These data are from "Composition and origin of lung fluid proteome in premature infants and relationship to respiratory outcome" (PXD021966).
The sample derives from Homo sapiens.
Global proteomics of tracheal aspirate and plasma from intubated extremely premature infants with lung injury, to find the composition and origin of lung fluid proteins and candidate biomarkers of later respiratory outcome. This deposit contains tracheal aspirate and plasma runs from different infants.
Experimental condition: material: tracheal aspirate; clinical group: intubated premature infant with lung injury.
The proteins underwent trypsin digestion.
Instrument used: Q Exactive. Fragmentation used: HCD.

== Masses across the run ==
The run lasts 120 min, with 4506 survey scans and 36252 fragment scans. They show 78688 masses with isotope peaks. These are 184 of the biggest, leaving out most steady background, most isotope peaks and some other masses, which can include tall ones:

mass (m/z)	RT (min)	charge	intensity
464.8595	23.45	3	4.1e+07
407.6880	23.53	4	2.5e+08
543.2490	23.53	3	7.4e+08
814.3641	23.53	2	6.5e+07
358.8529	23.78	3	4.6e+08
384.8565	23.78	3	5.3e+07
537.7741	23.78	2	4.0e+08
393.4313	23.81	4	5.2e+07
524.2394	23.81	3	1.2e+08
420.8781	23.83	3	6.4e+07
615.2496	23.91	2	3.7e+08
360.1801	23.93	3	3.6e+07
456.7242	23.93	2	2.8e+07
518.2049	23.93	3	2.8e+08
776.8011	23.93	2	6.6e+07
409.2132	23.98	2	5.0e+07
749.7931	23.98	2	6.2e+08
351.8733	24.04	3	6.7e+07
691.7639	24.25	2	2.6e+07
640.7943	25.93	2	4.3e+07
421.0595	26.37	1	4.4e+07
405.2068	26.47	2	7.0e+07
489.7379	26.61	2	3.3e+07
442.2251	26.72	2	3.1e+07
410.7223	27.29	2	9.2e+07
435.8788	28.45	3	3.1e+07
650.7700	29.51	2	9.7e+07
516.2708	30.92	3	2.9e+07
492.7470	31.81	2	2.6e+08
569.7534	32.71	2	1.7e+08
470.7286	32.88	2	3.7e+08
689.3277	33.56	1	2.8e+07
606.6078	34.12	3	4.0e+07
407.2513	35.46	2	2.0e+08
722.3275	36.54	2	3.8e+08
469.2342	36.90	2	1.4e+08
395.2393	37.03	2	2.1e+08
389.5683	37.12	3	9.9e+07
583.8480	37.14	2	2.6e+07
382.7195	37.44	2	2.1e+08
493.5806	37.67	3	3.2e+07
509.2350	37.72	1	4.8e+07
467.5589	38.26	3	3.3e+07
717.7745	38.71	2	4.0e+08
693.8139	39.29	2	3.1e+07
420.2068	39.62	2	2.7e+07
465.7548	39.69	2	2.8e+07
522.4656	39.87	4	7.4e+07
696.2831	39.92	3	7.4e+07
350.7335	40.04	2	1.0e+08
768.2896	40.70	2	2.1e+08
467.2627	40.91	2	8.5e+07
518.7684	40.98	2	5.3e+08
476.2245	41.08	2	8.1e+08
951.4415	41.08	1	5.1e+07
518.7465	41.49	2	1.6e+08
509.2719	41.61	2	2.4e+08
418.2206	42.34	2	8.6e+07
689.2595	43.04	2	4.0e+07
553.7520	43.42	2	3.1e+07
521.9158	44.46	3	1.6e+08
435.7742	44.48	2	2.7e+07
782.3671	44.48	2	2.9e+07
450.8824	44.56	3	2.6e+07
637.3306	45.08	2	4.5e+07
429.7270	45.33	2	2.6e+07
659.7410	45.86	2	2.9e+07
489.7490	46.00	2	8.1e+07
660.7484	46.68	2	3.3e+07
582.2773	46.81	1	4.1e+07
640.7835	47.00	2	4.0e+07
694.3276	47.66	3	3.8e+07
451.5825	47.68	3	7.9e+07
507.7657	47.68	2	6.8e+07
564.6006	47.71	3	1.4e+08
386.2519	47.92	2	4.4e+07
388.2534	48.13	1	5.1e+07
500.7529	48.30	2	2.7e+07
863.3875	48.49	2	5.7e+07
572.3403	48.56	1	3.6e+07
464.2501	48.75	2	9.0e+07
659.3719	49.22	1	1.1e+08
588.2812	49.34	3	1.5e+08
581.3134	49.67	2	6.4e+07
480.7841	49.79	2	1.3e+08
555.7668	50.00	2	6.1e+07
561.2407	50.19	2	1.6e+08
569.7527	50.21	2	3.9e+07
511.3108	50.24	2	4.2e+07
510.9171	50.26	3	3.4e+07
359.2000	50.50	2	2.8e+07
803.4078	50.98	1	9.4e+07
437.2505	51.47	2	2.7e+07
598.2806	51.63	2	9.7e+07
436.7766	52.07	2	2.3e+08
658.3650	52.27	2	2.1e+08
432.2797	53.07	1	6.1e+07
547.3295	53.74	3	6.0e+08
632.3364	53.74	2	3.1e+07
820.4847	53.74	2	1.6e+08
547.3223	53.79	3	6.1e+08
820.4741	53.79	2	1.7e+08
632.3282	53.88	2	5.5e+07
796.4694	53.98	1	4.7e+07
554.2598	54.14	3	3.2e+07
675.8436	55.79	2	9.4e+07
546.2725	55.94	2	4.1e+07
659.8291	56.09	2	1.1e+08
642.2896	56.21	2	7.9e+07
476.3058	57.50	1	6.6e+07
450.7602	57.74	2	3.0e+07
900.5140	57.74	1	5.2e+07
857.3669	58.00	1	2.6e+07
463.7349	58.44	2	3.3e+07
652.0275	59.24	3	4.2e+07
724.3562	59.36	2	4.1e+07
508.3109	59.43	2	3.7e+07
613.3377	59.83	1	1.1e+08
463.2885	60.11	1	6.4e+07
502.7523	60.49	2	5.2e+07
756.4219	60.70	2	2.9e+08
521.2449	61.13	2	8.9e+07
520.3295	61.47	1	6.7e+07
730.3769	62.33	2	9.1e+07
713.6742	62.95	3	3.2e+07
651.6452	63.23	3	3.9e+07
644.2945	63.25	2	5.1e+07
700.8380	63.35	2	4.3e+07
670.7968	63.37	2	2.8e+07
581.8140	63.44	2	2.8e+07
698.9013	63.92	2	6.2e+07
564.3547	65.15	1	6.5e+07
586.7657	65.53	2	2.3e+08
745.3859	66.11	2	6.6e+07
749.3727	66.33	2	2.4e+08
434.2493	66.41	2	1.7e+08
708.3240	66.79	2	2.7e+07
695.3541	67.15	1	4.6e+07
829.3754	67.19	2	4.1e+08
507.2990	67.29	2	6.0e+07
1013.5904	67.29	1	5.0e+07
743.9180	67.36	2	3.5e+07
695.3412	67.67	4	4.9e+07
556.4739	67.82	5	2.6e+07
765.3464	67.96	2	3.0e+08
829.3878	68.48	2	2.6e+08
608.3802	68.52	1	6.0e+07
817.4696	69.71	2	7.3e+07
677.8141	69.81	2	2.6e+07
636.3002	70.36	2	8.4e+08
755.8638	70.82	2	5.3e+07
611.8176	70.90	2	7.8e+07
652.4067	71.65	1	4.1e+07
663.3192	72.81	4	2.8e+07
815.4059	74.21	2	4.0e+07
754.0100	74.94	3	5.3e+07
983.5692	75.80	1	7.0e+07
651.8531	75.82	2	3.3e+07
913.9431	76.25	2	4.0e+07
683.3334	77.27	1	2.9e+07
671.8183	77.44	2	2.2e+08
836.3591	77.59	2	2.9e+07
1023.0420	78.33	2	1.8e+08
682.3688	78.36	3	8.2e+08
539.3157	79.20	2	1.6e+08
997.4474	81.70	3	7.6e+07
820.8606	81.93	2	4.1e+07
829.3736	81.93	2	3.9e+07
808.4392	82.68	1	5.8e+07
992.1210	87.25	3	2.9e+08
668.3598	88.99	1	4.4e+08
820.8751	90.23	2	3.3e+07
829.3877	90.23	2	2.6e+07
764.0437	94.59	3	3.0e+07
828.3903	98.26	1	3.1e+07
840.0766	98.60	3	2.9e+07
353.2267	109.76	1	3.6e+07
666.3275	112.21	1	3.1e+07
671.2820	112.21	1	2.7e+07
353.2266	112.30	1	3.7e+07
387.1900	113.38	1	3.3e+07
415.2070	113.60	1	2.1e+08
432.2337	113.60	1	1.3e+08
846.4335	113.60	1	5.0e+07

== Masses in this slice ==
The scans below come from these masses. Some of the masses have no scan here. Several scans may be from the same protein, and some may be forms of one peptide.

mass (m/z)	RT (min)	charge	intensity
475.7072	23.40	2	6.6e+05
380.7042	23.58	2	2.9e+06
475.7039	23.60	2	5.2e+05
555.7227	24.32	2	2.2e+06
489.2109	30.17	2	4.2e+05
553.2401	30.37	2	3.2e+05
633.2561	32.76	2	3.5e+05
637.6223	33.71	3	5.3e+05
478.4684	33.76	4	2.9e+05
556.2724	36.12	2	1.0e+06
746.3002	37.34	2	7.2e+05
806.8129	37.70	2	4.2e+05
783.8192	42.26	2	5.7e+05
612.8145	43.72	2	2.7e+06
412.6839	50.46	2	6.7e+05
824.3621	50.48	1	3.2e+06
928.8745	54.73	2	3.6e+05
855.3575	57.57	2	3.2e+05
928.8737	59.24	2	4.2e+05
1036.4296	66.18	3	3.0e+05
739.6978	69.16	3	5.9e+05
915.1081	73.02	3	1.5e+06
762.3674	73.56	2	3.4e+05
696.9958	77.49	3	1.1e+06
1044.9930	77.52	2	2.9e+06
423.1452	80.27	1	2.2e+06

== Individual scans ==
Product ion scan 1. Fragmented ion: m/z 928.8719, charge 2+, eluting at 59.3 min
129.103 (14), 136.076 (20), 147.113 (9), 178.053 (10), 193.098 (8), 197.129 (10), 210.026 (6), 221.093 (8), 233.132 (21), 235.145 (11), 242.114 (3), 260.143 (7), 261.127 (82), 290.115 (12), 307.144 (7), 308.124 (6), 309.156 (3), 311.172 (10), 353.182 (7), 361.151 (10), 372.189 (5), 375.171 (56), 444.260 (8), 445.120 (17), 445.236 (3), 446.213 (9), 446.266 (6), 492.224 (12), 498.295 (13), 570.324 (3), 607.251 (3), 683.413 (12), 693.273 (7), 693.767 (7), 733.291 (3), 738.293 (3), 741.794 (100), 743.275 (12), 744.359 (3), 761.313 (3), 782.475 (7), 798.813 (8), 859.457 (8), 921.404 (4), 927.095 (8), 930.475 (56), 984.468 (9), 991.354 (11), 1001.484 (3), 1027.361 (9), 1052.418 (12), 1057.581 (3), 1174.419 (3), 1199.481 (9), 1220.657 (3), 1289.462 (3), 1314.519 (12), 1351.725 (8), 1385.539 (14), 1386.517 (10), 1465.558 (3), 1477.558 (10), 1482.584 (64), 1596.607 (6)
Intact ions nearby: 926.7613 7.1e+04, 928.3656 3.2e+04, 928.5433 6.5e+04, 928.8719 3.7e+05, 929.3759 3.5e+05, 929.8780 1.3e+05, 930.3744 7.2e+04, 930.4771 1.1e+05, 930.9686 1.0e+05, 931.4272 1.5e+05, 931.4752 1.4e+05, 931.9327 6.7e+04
Sequences that fit:
* M(+15.99)LNPPNFC(+57.02)EMDGQC(+57.02)K [secure]
Protein: Antileukoproteinase (SLPI, P03973)
What each peak is:
129.103 y1-H2O+
147.113 y1+
197.129 b2-CH4SO+
233.132 a2+
261.127 b2+
290.115 y2-NH3+
307.144 y2+
309.156 int NPP
311.172 b3-CH4SO+
375.171 b3+
492.224 y4+
607.251 y5+
693.273 y11++
738.293 y6+
741.794 y12++
798.813 y13++
1027.361 y8+
1385.539 y11+
1465.558 y12-NH3+
1482.584 y12+

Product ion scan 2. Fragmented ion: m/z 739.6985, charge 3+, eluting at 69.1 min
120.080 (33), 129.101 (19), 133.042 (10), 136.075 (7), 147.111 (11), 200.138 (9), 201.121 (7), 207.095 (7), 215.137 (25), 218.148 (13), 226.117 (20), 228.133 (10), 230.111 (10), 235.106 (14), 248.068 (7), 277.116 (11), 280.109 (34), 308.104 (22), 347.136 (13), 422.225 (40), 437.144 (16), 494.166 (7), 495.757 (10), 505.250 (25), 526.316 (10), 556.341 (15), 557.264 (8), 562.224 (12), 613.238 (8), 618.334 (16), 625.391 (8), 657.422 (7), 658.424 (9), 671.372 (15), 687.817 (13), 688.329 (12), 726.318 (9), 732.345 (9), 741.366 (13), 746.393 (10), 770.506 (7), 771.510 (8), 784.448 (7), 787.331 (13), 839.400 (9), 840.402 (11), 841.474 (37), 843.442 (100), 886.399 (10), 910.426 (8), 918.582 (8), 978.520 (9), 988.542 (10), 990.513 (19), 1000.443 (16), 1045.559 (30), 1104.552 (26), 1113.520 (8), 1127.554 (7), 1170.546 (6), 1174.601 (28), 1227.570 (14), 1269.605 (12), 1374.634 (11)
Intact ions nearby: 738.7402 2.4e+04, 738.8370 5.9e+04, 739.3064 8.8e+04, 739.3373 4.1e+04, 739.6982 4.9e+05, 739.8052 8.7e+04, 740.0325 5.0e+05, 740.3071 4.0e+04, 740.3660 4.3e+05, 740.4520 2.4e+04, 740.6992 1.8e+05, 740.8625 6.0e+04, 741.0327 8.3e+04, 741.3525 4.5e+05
Sequences that fit:
* KEGSC(+57.02)PQVNINFPQLGLC(+57.02)R [secure]
Protein: WAP four-disulfide core domain protein 2 (WFDC2, Q14508)
What each peak is:
120.080 F immonium
133.042 C(cam) immonium
422.225 y7++
495.757 y8++
505.250 y4+
557.264 b10++
562.224 b5+
618.334 y5+
687.817 b12++
746.393 y6+
787.331 b7+
843.442 y7+
886.399 b8+
990.513 y8+
1000.443 b9+
1104.552 y9+
1113.520 b10+
1227.570 b11+
1374.634 b12+

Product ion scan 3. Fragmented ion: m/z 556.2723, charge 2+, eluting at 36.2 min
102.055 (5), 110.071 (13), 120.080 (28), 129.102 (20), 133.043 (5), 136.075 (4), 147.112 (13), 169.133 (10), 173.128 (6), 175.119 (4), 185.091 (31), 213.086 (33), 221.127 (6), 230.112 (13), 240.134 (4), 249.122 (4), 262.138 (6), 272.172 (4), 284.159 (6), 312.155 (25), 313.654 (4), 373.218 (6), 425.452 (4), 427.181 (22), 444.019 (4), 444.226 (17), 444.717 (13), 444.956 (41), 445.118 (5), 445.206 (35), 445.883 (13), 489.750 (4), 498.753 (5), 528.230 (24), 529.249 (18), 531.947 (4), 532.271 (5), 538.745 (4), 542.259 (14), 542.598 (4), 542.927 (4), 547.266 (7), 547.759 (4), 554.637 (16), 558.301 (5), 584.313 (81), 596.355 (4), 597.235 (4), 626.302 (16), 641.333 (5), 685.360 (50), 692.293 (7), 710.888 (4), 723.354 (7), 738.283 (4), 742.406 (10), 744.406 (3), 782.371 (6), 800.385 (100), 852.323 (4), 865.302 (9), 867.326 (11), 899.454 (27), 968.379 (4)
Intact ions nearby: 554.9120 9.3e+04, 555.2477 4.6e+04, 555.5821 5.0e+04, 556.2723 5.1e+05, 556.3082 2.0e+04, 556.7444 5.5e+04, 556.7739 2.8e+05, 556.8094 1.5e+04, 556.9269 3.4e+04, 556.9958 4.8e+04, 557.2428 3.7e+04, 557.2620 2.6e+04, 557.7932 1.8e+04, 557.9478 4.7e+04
Sequences that fit:
* DPVDTPNPTR [secure]
Protein: Antileukoproteinase (SLPI, P03973)
What each peak is:
175.119 y1+
185.091 a2+
213.086 b2+
284.159 a3+
312.155 b3+
373.218 y3+
427.181 b4+
489.750 y9-H2O++
498.753 y9++
528.230 b5+
547.266 p-H2O++
547.759 p-NH3++
584.313 y5+
685.360 y6+
782.371 y7-H2O+
800.385 y7+
899.454 y8+

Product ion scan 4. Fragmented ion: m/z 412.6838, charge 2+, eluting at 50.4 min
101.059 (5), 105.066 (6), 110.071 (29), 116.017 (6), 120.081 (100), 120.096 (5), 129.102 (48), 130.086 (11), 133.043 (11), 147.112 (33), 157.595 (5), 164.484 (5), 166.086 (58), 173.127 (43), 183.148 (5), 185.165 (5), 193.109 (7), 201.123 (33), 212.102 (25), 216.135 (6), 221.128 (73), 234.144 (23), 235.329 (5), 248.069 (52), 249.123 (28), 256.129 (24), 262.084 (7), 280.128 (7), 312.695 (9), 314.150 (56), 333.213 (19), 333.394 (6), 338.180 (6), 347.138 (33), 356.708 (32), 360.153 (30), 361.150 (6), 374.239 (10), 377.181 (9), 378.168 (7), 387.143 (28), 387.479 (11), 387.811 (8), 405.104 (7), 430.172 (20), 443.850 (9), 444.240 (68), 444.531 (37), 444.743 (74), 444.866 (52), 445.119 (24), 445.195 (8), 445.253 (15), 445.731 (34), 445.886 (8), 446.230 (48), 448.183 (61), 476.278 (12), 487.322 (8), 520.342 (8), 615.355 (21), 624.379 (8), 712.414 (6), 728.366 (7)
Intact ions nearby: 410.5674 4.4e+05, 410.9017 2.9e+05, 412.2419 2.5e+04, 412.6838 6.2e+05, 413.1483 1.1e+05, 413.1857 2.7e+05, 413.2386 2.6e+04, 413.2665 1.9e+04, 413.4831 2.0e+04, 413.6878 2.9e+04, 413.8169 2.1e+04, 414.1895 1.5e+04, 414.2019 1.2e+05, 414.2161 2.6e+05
Sequences that fit:
* SC(+57.02)VTPNF [probable]
Protein: WAP four-disulfide core domain protein 2 (WFDC2, Q14508)
What each peak is:
120.081 F immonium
133.043 C(cam) immonium
166.086 y1+
248.069 b2+
280.128 y2+
347.138 b3+
360.153 y3-NH3+
361.150 int C(+57.02)VT
377.181 y3+
430.172 b4-H2O+
448.183 b4+

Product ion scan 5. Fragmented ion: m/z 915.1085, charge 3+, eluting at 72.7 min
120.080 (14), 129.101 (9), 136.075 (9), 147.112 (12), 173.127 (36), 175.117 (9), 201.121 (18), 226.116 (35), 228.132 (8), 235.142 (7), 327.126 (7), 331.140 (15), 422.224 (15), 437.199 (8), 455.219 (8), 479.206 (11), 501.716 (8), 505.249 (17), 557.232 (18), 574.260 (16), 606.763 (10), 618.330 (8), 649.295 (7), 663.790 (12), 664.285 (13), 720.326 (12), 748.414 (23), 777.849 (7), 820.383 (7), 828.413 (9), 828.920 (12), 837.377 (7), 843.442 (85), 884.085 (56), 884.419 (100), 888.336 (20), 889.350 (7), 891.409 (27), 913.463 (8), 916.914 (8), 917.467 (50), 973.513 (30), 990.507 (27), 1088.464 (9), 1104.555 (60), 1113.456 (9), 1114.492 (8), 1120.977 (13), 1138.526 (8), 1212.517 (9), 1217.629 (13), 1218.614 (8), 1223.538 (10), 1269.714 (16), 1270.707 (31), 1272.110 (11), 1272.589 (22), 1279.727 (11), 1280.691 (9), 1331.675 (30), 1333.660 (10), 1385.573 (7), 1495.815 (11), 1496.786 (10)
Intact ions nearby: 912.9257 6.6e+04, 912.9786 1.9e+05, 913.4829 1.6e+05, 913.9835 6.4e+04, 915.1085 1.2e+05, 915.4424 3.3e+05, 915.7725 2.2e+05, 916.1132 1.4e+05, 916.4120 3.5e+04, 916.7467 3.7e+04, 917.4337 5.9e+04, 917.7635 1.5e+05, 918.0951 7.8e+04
Compared with scan 2, this peptide measures about 526.23 Da heavier. Shared peaks include scan 2's y4+, y5+, y7+, y7++, y8+ and y9+. Shifted by that mass, divided by the ion's charge: that scan's b5+ to 1088.464 (b10+ here), b10++ to 820.383 (b15++ here).
Sequences that fit:
* SLPNDKEGSC(+57.02)PQVNINFPQLGLC(+57.02)R [probable]
Protein: WAP four-disulfide core domain protein 2 (WFDC2, Q14508)
What each peak is:
120.080 F immonium
173.127 a2+
175.117 y1+
201.121 b2+
327.126 int PND
331.140 int GLC(+57.02)
422.224 y7++
455.219 int PNDK
505.249 y4+
618.330 y5+
820.383 b15++
843.442 y7+
990.507 y8+
1088.464 b10+
1104.555 y9+
1217.629 y10+
1331.675 y11+

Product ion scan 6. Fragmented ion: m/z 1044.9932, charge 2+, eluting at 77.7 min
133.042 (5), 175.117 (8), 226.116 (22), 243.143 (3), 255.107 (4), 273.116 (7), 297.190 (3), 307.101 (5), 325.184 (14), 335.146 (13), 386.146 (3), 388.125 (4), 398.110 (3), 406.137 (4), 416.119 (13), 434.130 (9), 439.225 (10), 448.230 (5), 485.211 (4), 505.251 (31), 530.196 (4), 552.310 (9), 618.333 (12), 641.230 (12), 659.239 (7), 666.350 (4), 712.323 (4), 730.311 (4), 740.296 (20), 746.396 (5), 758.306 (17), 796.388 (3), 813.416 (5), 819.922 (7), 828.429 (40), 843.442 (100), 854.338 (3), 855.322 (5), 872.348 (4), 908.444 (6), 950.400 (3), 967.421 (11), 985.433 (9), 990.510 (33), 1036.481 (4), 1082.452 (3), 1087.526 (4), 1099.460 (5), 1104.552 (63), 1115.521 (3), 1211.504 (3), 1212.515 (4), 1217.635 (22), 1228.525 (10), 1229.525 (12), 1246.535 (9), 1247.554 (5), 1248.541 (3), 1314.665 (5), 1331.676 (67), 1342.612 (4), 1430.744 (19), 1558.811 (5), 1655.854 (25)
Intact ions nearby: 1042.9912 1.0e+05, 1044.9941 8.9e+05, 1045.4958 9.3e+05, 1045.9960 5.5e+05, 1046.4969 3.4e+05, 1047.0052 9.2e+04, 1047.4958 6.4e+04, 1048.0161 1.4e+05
Relative to scan 2, this peptide measures about 128.10 Da lighter. Recurring here: that scan's y4+, y5+, y6+, y7+, y8+ and y9+. Shifted by that mass: that scan's b5+ to 434.130 (b4+ here), b7+ to 659.239 (b6+ here), b8+ to 758.306 (b7+ here), b9+ to 872.348 (b8+ here), b10+ to 985.433 (b9+ here).
Sequences that fit:
* EGSC(+57.02)PQVNINFPQLGLC(+57.02)R [secure]
Protein: WAP four-disulfide core domain protein 2 (WFDC2, Q14508)
What each peak is:
133.042 C(cam) immonium
175.117 y1+
226.116 int PQ
325.184 int PQV
335.146 y2+
386.146 int C(+57.02)PQ
406.137 a4+
416.119 b4-H2O+
434.130 b4+
439.225 int PQVN
448.230 y3+
485.211 int C(+57.02)PQV
505.251 y4+
552.310 int PQVNI
618.333 y5+
641.230 b6-H2O+
659.239 b6+
666.350 int PQVNIN
730.311 a7+
740.296 b7-H2O+
746.396 y6+
758.306 b7+
819.922 y14-NH3++
828.429 y14++
843.442 y7+
854.338 b8-H2O+
855.322 b8-NH3+
872.348 b8+
908.444 y15++
967.421 b9-H2O+
985.433 b9+
990.510 y8+
1036.481 p-NH3++
1082.452 b10-NH3+
1087.526 y9-NH3+
1104.552 y9+
1217.635 y10+
1228.525 b11-H2O+
1229.525 b11-NH3+
1246.535 b11+
1331.676 y11+
1430.744 y12+
1558.811 y13+
1655.854 y14+

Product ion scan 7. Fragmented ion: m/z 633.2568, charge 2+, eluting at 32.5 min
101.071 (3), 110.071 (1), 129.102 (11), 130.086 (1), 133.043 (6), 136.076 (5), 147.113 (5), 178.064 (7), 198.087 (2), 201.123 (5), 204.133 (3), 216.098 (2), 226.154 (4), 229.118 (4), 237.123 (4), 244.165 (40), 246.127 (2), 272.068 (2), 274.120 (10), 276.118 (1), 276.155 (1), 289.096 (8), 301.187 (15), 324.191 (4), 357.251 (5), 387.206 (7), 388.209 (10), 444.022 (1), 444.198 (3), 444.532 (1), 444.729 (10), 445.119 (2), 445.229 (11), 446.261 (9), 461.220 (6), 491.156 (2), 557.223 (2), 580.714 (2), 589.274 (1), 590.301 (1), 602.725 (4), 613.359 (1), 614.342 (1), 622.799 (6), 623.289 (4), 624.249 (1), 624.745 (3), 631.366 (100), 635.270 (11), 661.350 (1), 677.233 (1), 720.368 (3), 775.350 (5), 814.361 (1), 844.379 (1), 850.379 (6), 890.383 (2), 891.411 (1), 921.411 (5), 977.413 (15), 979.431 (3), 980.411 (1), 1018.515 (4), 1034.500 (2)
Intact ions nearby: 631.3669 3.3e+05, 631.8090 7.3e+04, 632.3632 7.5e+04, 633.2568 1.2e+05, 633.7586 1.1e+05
Sequences that fit:
* C(+57.02)QSDWQC(+57.02)PGK [secure]
Protein: Antileukoproteinase (SLPI, P03973)
What each peak is:
101.071 Q immonium
129.102 y1-H2O+
130.086 y1-NH3+
133.043 a1+
147.113 y1+
204.133 y2+
272.068 b2-NH3+
289.096 b2+
301.187 y3+
461.220 y4+
491.156 b4+
589.274 y5+
624.249 p-H2O++
624.745 p-NH3++
677.233 b5+
775.350 y6+
890.383 y7+
977.413 y8+

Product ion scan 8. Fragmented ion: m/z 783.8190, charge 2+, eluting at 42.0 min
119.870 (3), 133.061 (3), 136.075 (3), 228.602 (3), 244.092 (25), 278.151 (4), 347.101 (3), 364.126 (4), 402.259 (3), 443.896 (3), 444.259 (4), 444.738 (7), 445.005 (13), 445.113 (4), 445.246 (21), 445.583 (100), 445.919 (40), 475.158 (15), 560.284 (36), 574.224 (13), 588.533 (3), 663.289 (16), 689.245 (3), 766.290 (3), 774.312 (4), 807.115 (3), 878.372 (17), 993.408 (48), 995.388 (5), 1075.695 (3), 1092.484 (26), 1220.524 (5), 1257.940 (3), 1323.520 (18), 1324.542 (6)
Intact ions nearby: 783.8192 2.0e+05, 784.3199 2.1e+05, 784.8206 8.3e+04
Sequences that fit:
* DQCQVDSQCPGQMK [secure]
Protein: WAP four-disulfide core domain protein 2 (WFDC2, Q14508)
What each peak is:
244.092 b2+
278.151 y2+
347.101 b3+
475.158 b4+
560.284 y5+
574.224 b5+
663.289 y6+
689.245 b6+
774.312 y7-NH3+
878.372 y8+
993.408 y9+
1092.484 y10+
1220.524 y11+
1323.520 y12+

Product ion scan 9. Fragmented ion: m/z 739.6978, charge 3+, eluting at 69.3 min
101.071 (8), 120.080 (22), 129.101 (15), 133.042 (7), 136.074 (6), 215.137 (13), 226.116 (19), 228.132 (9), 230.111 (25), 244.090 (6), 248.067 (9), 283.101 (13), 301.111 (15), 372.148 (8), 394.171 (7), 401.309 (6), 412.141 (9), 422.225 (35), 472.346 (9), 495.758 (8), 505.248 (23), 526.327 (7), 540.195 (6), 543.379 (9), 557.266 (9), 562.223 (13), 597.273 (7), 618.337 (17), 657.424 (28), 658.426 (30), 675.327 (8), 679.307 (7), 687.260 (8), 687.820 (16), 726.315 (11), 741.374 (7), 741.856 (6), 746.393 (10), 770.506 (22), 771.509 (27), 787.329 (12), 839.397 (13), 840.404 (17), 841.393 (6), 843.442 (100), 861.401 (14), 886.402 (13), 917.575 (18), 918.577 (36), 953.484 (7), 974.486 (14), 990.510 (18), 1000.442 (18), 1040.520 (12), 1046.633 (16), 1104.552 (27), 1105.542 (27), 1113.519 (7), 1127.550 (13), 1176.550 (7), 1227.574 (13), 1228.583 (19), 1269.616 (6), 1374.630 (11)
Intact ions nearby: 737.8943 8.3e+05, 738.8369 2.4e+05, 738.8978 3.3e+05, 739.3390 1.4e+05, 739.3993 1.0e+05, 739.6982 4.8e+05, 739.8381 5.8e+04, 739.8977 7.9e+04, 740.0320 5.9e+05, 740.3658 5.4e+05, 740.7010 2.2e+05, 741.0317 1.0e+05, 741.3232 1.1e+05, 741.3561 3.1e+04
Same precursor as scan 2 and at about the same time. Recurring here: scan 2's y4+, y5+, y6+, y7+, y7++, y8+, y8++ and y9+.
Sequences that fit:
* KEGSC(+57.02)PQVNINFPQLGLC(+57.02)R [secure]
Protein: WAP four-disulfide core domain protein 2 (WFDC2, Q14508)
What each peak is:
101.071 Q immonium
120.080 F immonium
133.042 C(cam) immonium
226.116 int PQ
228.132 int QV
248.067 int SC(+57.02)
394.171 b7++
422.225 y7++
495.758 y8++
505.248 y4+
557.266 b10++
562.223 b5+
618.337 y5+
679.307 b12-NH3++
687.820 b12++
746.393 y6+
787.329 b7+
843.442 y7+
886.402 b8+
990.510 y8+
1000.442 b9+
1104.552 y9+
1113.519 b10+
1227.574 b11+
1228.583 b11+ iso1
1374.630 b12+

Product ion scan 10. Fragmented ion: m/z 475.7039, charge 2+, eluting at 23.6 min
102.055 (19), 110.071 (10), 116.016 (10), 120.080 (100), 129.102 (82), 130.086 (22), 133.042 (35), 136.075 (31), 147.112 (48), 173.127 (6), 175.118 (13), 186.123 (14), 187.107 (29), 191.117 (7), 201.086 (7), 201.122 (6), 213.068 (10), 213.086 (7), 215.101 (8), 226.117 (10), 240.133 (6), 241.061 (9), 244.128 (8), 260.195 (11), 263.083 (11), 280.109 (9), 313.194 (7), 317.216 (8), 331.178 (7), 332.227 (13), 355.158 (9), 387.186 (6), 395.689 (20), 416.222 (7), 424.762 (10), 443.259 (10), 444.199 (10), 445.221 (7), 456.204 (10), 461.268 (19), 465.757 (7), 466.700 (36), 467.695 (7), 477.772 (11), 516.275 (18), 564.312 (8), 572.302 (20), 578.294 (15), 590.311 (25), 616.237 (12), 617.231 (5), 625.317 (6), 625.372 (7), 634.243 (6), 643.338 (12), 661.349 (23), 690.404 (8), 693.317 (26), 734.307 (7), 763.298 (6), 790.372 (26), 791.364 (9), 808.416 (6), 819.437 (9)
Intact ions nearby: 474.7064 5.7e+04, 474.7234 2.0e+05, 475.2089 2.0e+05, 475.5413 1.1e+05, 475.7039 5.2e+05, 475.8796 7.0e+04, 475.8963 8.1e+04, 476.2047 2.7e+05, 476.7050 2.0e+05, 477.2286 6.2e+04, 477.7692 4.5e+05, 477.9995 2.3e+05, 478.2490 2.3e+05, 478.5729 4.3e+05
Sequences that fit:
* C(+57.02)PDTC(+57.02)GIK [secure]
Protein: Antileukoproteinase (SLPI, P03973)
What each peak is:
129.102 y1-H2O+
130.086 y1-NH3+
133.042 a1+
147.112 y1+
260.195 y2+
317.216 y3+
395.689 y7++
466.700 p-H2O++
578.294 y5+
693.317 y6+
790.372 y7+

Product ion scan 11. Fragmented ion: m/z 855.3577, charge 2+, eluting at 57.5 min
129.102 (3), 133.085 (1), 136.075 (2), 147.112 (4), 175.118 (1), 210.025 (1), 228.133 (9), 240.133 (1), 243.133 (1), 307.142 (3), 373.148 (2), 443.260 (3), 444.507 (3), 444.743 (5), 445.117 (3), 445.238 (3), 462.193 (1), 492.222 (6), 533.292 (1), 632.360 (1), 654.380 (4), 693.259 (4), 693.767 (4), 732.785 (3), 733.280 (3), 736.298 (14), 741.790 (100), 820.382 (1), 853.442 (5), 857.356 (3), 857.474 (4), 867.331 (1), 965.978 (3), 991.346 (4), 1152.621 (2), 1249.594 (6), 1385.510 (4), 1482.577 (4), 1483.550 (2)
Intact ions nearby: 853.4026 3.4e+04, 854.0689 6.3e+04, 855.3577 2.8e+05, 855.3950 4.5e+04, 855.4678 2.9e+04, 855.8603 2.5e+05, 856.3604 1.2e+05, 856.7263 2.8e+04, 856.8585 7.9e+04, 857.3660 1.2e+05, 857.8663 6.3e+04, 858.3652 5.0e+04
Relative to scan 1, the neutral mass is about 147.03 Da lighter. The peaks in common include that scan's y1+, y2+, y4+, y11++, y12+ and y12++.
Sequences that fit:
* LNPPNFC(+57.02)EMDGQC(+57.02)K [probable]
Protein: Antileukoproteinase (SLPI, P03973)
What each peak is:
129.102 y1-H2O+
147.112 y1+
228.133 b2+
307.142 y2+
492.222 y4+
693.259 y11++
693.767 y11++ iso1
732.785 y12-H2O++
733.280 y12-NH3++
741.790 y12++
867.331 y7+
1482.577 y12+

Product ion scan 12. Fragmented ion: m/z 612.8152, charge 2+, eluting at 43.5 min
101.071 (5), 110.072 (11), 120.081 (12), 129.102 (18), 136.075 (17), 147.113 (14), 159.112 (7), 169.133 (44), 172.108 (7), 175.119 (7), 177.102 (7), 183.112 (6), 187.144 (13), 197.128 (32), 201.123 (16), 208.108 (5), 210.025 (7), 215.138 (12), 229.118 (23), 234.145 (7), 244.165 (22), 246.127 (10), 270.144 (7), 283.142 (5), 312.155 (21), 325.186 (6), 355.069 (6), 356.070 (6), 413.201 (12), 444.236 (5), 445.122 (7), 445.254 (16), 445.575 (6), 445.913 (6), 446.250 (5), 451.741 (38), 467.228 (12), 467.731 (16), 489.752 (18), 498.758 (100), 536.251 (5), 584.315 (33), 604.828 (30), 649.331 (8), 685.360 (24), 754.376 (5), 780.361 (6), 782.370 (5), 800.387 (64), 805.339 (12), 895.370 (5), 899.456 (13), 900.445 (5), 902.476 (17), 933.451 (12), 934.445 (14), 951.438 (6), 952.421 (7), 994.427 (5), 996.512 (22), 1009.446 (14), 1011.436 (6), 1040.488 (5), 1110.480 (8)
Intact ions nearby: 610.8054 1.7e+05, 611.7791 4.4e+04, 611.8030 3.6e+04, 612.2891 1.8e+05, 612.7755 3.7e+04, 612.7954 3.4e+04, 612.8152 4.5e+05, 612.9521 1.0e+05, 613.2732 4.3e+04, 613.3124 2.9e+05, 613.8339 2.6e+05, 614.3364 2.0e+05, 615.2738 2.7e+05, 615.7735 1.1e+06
Relative to scan 3, this peptide measures about 113.09 Da heavier. The peaks in common include that scan's y1+, y5+, y6+, y7+, y8+ and y9++.
Sequences that fit:
* LDPVDTPNPTR [secure]
Protein: Antileukoproteinase (SLPI, P03973)
What each peak is:
175.119 y1+
201.123 a2+
229.118 b2+
312.155 int DPV
413.201 int PVDT
489.752 y9-H2O++
498.758 y9++
584.315 y5+
685.360 y6+
782.370 y7-H2O+
800.387 y7+
899.456 y8+
996.512 y9+

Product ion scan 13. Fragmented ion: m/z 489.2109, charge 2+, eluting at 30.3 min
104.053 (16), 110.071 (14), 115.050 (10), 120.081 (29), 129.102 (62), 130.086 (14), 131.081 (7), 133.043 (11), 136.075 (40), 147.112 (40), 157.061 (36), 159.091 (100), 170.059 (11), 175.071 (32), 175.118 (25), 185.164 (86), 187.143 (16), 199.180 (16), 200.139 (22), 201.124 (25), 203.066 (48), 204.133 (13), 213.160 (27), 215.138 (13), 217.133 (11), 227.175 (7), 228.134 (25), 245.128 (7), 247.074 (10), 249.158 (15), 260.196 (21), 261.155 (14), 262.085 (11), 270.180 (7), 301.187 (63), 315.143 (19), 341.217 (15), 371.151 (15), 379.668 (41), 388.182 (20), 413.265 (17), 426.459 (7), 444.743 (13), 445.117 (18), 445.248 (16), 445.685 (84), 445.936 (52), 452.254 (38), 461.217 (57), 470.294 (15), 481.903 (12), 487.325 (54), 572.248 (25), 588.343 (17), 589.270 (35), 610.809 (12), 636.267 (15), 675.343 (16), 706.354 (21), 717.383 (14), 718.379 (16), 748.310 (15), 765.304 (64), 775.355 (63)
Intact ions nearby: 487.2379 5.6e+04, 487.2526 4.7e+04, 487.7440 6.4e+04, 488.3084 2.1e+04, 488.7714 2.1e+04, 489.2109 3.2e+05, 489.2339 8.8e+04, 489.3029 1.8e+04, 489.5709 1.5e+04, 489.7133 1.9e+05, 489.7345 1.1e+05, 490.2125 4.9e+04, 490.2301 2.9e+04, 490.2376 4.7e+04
Compared with scan 7, the neutral mass is about 288.09 Da lighter. Recurring here: scan 7's y1+, y2+, y3+, y4+, y5+ and y6+. Moved by the same mass: that scan's b4+ to 203.066 (b2+ here).
Sequences that fit:
* SDWQC(+57.02)PGK [secure]
Protein: Antileukoproteinase (SLPI, P03973)
What each peak is:
129.102 y1-H2O+
130.086 y1-NH3+
133.043 C(cam) immonium
147.112 y1+
159.091 W immonium
175.071 a2+
203.066 b2+
204.133 y2+
301.187 y3+
379.668 y6-NH3++
388.182 y6++
461.217 y4+
572.248 y5-NH3+
589.270 y5+
775.355 y6+

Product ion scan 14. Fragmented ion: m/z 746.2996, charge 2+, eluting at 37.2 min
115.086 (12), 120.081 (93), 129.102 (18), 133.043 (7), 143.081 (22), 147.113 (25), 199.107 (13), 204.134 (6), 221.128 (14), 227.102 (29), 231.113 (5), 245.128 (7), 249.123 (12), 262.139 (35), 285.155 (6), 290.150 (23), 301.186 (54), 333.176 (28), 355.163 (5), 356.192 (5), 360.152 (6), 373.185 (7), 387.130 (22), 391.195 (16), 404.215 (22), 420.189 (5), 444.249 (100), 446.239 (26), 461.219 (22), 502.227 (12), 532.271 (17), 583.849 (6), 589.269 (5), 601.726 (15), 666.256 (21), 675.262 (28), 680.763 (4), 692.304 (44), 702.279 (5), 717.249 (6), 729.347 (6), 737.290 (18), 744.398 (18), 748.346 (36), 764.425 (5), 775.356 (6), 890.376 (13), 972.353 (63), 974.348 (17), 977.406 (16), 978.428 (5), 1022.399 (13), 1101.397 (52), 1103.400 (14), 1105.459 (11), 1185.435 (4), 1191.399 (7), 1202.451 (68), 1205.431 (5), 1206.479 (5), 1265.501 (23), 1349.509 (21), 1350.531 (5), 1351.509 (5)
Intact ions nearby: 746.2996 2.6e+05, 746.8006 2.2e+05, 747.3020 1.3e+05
Compared with scan 7, this peptide measures about 226.09 Da heavier. Recurring here: scan 7's y1+, y2+, y3+, y4+, y5+, y6+, y7+ and y8+. Shifted by that mass: that scan's b4+ to 717.249 (b6+ here).
Sequences that fit:
* PEC(+57.02)QSDWQC(+57.02)PGK [secure]
Protein: Antileukoproteinase (SLPI, P03973)
What each peak is:
129.102 y1-H2O+
133.043 C(cam) immonium
147.113 y1+
199.107 a2+
204.134 y2+
227.102 b2+
301.186 y3+
387.130 b3+
461.219 y4+
589.269 y5+
717.249 b6+
737.290 p-H2O++
775.356 y6+
890.376 y7+
977.406 y8+
1105.459 y9+
1191.399 b9+
1265.501 y10+

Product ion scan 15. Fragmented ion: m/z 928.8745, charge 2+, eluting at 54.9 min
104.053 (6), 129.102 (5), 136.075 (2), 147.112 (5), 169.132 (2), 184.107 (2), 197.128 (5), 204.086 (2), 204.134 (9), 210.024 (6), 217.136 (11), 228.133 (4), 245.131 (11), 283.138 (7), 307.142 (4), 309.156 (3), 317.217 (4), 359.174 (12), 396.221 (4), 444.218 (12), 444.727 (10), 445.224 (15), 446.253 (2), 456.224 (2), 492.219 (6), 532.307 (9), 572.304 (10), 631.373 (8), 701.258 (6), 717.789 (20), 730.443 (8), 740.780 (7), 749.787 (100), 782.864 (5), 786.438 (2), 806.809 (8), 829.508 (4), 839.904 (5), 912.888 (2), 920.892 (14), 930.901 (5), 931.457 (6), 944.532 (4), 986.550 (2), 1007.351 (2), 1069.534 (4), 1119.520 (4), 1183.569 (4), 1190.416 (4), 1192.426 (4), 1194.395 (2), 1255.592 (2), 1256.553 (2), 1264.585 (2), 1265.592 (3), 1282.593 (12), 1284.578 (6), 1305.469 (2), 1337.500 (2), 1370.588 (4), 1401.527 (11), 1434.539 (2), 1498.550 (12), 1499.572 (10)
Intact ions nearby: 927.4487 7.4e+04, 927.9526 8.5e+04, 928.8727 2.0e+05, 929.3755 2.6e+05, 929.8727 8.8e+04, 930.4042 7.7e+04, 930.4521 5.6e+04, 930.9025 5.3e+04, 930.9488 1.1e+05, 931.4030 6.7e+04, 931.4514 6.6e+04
Same precursor as scan 1, but 4 min earlier. A modification may sit on another residue here, which would move the fragments between the two sites. Shared peaks include that scan's y1+, y2+ and y4+.
Sequences that fit:
* MLNPPNFC(+57.02)EM(+15.99)DGQC(+57.02)K [secure]
Protein: Antileukoproteinase (SLPI, P03973)
What each peak is:
104.053 M immonium
129.102 y1-H2O+
147.112 y1+
217.136 a2+
228.133 int LN
245.131 b2+
307.142 y2+
309.156 int NPP
359.174 b3+
456.224 b4+
492.219 y4+
701.258 y11++
717.789 y12-CH4SO++
740.780 y12-H2O++
749.787 y12++
806.809 y13++
1190.416 y9+
1401.527 y11+
1498.550 y12+

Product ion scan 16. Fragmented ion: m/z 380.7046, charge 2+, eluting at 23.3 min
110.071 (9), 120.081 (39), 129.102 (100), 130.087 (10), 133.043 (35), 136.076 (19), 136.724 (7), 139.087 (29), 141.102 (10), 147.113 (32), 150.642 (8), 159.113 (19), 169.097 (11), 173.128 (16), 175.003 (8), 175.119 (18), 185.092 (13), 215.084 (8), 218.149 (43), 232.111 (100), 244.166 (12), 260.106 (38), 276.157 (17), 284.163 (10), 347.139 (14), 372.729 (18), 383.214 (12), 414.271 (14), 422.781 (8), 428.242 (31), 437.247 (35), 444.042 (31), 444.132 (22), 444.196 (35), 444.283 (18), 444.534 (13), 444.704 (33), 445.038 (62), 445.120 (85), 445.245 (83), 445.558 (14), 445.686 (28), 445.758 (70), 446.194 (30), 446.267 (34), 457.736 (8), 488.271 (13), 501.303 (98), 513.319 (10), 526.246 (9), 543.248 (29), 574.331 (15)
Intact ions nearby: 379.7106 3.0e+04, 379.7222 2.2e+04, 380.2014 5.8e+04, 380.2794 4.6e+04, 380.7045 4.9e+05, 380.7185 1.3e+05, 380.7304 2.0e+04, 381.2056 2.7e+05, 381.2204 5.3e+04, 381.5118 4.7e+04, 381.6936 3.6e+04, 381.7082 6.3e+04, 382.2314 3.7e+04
Sequences that fit:
* C(+57.02)VSPVKA [probable]
Protein: Antileukoproteinase (SLPI, P03973)
What each peak is:
133.043 a1+
218.149 y2+
232.111 a2+
260.106 b2+
284.163 int VSP
347.139 b3+
414.271 y4+
444.196 b4+
501.303 y5+

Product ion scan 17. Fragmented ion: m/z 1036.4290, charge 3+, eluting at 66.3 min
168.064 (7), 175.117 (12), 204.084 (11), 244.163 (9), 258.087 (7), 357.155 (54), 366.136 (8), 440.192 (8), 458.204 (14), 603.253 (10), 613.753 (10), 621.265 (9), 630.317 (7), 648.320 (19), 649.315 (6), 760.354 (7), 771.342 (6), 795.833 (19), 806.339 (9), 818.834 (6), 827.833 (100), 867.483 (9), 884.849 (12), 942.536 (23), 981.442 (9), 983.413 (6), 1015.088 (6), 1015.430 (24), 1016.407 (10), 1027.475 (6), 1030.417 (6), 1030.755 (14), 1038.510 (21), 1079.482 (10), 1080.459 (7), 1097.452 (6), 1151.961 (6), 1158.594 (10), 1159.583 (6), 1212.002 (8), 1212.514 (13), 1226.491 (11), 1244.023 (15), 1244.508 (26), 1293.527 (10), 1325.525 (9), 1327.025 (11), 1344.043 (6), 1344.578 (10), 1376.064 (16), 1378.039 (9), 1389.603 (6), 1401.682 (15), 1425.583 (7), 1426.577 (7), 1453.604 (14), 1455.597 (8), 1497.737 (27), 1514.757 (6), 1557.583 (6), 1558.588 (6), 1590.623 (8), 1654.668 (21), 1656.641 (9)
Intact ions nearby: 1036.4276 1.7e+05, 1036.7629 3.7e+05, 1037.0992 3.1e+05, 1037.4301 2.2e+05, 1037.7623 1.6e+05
Sequences that fit:
* C(+57.02)PVTYGQC(+57.02)LM(+15.99)LNPPNFC(+57.02)EM(+15.99)DGQC(+57.02)KR [probable]
Protein: Antileukoproteinase (SLPI, P03973)
What each peak is:
175.117 y1+
258.087 b2+
357.155 b3+
440.192 b4-H2O+
458.204 b4+
603.253 b5-H2O+
621.265 b5+
648.320 y5+
795.833 y13-CH4SO++
806.339 b7+
818.834 y13-H2O++
827.833 y13++
884.849 y14++
1015.088 p-CH4SO+++
1030.417 p-H2O+++
1030.755 p-NH3+++
1226.491 b10+
1244.023 y20++
1325.525 y21++
1376.064 y22++
1425.583 y23++
1453.604 b12+
1557.583 y12+
1558.588 y12+ iso1
1654.668 y13+

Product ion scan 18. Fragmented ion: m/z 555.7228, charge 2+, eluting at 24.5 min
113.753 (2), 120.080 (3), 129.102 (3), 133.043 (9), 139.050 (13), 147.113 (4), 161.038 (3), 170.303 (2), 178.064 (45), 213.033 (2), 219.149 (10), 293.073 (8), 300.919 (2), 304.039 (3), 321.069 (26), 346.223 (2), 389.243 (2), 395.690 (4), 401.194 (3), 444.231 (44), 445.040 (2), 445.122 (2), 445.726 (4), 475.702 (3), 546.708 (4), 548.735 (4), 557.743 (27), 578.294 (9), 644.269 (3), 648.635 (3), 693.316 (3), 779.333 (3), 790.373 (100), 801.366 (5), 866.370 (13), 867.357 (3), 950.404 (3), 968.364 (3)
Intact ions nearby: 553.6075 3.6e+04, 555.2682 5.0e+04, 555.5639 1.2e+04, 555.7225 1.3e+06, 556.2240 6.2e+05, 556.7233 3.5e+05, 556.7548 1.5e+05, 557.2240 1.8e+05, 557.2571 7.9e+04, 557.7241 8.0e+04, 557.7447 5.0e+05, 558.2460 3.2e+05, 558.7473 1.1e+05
Compared with scan 10, this peptide measures about 160.04 Da heavier. Shared peaks include that scan's y1+, y5+, y6+, y7+ and y7++.
Sequences that fit:
* C(+57.02)C(+57.02)PDTC(+57.02)GIK [secure]
Protein: Antileukoproteinase (SLPI, P03973)
What each peak is:
129.102 y1-H2O+
133.043 a1+
147.113 y1+
293.073 a2+
321.069 b2+
395.690 y7++
475.702 y8++
546.708 p-H2O++
578.294 y5+
644.269 int PDTC(+57.02)GI
693.316 y6+
790.373 y7+
950.404 y8+

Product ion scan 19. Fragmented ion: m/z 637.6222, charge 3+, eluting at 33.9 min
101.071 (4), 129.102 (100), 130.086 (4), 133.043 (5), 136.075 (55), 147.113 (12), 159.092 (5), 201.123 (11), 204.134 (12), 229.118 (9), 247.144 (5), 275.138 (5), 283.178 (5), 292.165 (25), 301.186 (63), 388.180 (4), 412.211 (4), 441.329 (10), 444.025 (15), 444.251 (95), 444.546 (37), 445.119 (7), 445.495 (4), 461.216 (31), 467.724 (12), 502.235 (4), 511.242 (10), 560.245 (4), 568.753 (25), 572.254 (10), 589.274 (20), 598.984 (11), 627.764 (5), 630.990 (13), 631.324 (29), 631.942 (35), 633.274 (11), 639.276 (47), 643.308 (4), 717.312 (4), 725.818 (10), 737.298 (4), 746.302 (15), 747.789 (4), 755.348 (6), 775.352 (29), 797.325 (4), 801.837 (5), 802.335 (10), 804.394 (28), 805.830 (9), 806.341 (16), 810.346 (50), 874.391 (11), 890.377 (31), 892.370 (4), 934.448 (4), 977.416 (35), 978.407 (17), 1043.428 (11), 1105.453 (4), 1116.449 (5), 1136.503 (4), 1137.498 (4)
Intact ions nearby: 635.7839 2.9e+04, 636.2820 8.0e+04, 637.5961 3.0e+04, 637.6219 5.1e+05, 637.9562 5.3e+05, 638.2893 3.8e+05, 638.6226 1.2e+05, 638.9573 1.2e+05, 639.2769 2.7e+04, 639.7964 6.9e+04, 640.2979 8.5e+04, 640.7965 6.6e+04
Relative to scan 14, the neutral mass is about 419.26 Da heavier. Recurring here: scan 14's y2+, y3+, y4+, y5+, y6+, y7+, y8+ and y9+. Moved by the same mass: that scan's b6+ to 1136.503 (b9+ here).
Sequences that fit:
* YKKPEC(+57.02)QSDWQC(+57.02)PGK [secure]
Protein: Antileukoproteinase (SLPI, P03973)
What each peak is:
101.071 Q immonium
129.102 y1-H2O+
130.086 y1-NH3+
133.043 C(cam) immonium
136.075 Y immonium
147.113 y1+
159.092 W immonium
204.134 y2+
275.138 b2-NH3+
292.165 b2+
301.186 y3+
388.180 y6++
461.216 y4+
467.724 b7++
502.235 b8-H2O++
511.242 b8++
560.245 b9-NH3++
568.753 b9++
572.254 y5-NH3+
589.274 y5+
631.942 p-NH3+++
717.312 b11-NH3++
725.818 b11++
737.298 y12-H2O++
746.302 y12++
775.352 y6+
797.325 b12-NH3++
801.837 y13-NH3++
805.830 b12++
810.346 y13++
874.391 y14++
890.377 y7+
934.448 b7+
977.416 y8+
1105.453 y9+
1136.503 b9+
1137.498 b9+ iso1

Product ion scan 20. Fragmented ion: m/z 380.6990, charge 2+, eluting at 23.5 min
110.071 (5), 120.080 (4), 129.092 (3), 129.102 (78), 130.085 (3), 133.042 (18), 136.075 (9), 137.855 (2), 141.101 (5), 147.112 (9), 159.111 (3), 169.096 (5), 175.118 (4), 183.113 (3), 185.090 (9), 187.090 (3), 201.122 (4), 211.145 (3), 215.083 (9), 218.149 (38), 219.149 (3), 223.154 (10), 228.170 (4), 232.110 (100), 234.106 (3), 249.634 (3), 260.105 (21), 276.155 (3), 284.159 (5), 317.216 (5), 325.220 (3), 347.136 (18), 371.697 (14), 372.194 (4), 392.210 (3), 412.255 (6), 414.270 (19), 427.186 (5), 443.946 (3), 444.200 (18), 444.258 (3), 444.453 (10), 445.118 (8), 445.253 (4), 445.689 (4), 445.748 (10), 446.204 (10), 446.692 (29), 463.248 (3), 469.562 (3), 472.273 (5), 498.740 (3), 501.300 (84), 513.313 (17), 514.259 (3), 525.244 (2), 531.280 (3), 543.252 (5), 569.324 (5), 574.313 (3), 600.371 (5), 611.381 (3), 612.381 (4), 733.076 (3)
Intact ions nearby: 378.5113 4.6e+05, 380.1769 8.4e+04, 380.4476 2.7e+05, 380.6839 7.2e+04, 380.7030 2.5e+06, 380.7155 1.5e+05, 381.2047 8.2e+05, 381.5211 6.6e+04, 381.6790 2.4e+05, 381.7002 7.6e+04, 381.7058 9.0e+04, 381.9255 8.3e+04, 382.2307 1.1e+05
The same precursor as scan 16 and at about the same time. Recurring here: scan 16's b2+, b3+, y2+, y4+ and y5+.
Sequences that fit:
* C(+57.02)VSPVKA [secure]
Protein: Antileukoproteinase (SLPI, P03973)
What each peak is:
133.042 a1+
185.090 int SP
201.122 y2-NH3+
218.149 y2+
228.170 int VK
232.110 a2+
260.105 b2+
284.159 int VSP
317.216 y3+
325.220 int PVK
347.136 b3+
371.697 p-H2O++
412.255 int SPVK
414.270 y4+
501.300 y5+
525.244 b5-H2O+
543.252 b5+
600.371 y6+

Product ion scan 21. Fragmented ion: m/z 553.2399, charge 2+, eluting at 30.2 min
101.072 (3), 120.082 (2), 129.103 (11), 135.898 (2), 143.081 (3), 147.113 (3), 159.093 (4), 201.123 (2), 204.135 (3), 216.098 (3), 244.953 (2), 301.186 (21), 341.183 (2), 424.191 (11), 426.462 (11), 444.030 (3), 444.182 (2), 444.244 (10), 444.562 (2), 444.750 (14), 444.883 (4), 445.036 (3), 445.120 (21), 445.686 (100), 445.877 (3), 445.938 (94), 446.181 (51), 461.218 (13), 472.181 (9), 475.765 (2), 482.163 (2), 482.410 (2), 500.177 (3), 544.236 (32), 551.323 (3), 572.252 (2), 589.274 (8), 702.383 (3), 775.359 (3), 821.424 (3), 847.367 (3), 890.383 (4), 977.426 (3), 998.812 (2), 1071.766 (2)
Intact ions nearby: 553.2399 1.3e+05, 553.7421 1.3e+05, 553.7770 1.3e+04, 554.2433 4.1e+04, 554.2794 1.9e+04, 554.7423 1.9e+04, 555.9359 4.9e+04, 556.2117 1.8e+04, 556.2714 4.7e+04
Relative to scan 13, the neutral mass is about 128.06 Da heavier. The peaks in common include that scan's y1+, y2+, y3+, y4+, y5+ and y6+.
Sequences that fit:
* QSDWQC(+57.02)PGK [secure]
Protein: Antileukoproteinase (SLPI, P03973)
What each peak is:
101.072 a1+
129.103 y1-H2O+
147.113 y1+
159.093 W immonium
204.135 y2+
216.098 b2+
301.186 y3+
461.218 y4+
500.177 b4-NH3+
544.236 p-H2O++
572.252 y5-NH3+
589.274 y5+
775.359 y6+
890.383 y7+

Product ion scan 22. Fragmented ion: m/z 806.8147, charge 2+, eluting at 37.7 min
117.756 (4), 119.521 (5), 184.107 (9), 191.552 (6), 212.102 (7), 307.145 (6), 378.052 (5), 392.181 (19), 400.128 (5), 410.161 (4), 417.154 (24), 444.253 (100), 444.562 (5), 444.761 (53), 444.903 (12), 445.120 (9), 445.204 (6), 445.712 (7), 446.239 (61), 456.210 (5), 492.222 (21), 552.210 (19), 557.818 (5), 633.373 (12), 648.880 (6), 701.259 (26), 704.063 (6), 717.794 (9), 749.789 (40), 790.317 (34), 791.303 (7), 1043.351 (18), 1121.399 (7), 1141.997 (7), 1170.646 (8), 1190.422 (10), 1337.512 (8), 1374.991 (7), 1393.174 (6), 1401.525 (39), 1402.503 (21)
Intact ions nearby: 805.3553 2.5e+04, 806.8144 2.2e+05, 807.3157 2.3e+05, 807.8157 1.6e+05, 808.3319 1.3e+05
Relative to scan 15, this peptide measures about 244.12 Da lighter. The peaks in common include scan 15's y2+, y4+, y9+, y11+, y11++ and y12++. Moved by the same mass: scan 15's b4+ to 212.102 (b2+ here).
Sequences that fit:
* NPPNFC(+57.02)EM(+15.99)DGQC(+57.02)K [secure]
Protein: Antileukoproteinase (SLPI, P03973)
What each peak is:
184.107 a2+
212.102 b2+
307.145 y2+
492.222 y4+
701.259 y11++
717.794 y12-CH4SO++
749.789 y12++
1043.351 y8+
1121.399 b9+
1190.422 y9+
1337.512 y11-CH4SO+
1401.525 y11+
1402.503 b12-CH4SO+

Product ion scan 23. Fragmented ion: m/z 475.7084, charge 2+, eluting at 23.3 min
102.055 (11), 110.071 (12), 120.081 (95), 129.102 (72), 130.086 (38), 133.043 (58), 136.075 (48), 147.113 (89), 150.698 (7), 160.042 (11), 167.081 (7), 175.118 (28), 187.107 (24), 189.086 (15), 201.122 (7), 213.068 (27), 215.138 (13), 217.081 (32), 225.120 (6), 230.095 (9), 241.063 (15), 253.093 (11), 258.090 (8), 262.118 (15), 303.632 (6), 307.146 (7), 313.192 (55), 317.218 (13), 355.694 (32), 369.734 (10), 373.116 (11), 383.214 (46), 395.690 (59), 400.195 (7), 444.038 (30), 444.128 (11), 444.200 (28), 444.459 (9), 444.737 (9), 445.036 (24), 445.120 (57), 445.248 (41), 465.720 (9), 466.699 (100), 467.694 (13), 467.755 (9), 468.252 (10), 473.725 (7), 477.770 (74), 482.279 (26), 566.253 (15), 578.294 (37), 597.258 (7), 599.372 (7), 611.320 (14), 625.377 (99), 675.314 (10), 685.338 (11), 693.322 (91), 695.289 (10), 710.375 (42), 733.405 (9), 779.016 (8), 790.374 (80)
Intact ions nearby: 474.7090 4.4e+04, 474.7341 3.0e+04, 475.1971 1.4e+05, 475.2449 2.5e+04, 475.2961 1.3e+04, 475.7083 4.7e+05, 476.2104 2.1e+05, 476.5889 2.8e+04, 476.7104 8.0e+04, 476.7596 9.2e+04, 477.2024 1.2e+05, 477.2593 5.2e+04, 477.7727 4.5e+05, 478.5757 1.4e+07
Same precursor as scan 10 and at about the same time. Shared peaks include that scan's y1+, y3+, y5+, y6+, y7+ and y7++.
Sequences that fit:
* C(+57.02)PDTC(+57.02)GIK [secure]
Protein: Antileukoproteinase (SLPI, P03973)
What each peak is:
129.102 y1-H2O+
130.086 y1-NH3+
133.043 a1+
147.113 y1+
230.095 a2+
258.090 b2+
317.218 y3+
373.116 b3+
395.690 y7++
466.699 p-H2O++
578.294 y5+
675.314 y6-H2O+
693.322 y6+
790.374 y7+

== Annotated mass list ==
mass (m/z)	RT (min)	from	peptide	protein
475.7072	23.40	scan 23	C(+57.02)PDTC(+57.02)GIK	SLPI
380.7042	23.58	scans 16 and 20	C(+57.02)VSPVKA	SLPI
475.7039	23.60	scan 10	C(+57.02)PDTC(+57.02)GIK	SLPI
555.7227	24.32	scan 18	C(+57.02)C(+57.02)PDTC(+57.02)GIK	SLPI
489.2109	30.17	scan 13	SDWQC(+57.02)PGK	SLPI
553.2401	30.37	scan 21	QSDWQC(+57.02)PGK	SLPI
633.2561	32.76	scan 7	C(+57.02)QSDWQC(+57.02)PGK	SLPI
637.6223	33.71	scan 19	YKKPEC(+57.02)QSDWQC(+57.02)PGK	SLPI
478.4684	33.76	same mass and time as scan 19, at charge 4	YKKPEC(+57.02)QSDWQC(+57.02)PGK	SLPI
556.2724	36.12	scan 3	DPVDTPNPTR	SLPI
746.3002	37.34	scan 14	PEC(+57.02)QSDWQC(+57.02)PGK	SLPI
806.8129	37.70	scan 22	NPPNFC(+57.02)EM(+15.99)DGQC(+57.02)K	SLPI
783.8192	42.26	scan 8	DQCQVDSQCPGQMK	WFDC2
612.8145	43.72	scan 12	LDPVDTPNPTR	SLPI
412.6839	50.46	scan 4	SC(+57.02)VTPNF	WFDC2
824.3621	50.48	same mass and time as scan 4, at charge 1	SC(+57.02)VTPNF	WFDC2
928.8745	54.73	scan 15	MLNPPNFC(+57.02)EM(+15.99)DGQC(+57.02)K	SLPI
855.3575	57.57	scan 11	LNPPNFC(+57.02)EMDGQC(+57.02)K	SLPI
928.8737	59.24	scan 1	M(+15.99)LNPPNFC(+57.02)EMDGQC(+57.02)K	SLPI
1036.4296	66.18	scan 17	C(+57.02)PVTYGQC(+57.02)LM(+15.99)LNPPNFC(+57.02)EM(+15.99)DGQC(+57.02)KR	SLPI
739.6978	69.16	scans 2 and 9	KEGSC(+57.02)PQVNINFPQLGLC(+57.02)R	WFDC2
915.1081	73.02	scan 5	SLPNDKEGSC(+57.02)PQVNINFPQLGLC(+57.02)R	WFDC2
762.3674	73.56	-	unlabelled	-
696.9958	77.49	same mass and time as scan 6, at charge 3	EGSC(+57.02)PQVNINFPQLGLC(+57.02)R	WFDC2
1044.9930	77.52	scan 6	EGSC(+57.02)PQVNINFPQLGLC(+57.02)R	WFDC2
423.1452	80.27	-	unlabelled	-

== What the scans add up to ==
- Scans 1, 3, 7, 10, 11, 12, 13, 14, 15, 16, 17, 18, 19, 20, 21, 22 and 23: 14 peptides of Antileukoproteinase (SLPI, P03973). These scans cover residues 46-60, 63-71, 73-83, 89-113 and 126-132 of its 132 residues.
- Scans 2, 4, 5, 6, 8 and 9: 5 peptides of WAP four-disulfide core domain protein 2 (WFDC2, Q14508). These scans cover residues 71-108 and 118-124 of its 124 residues.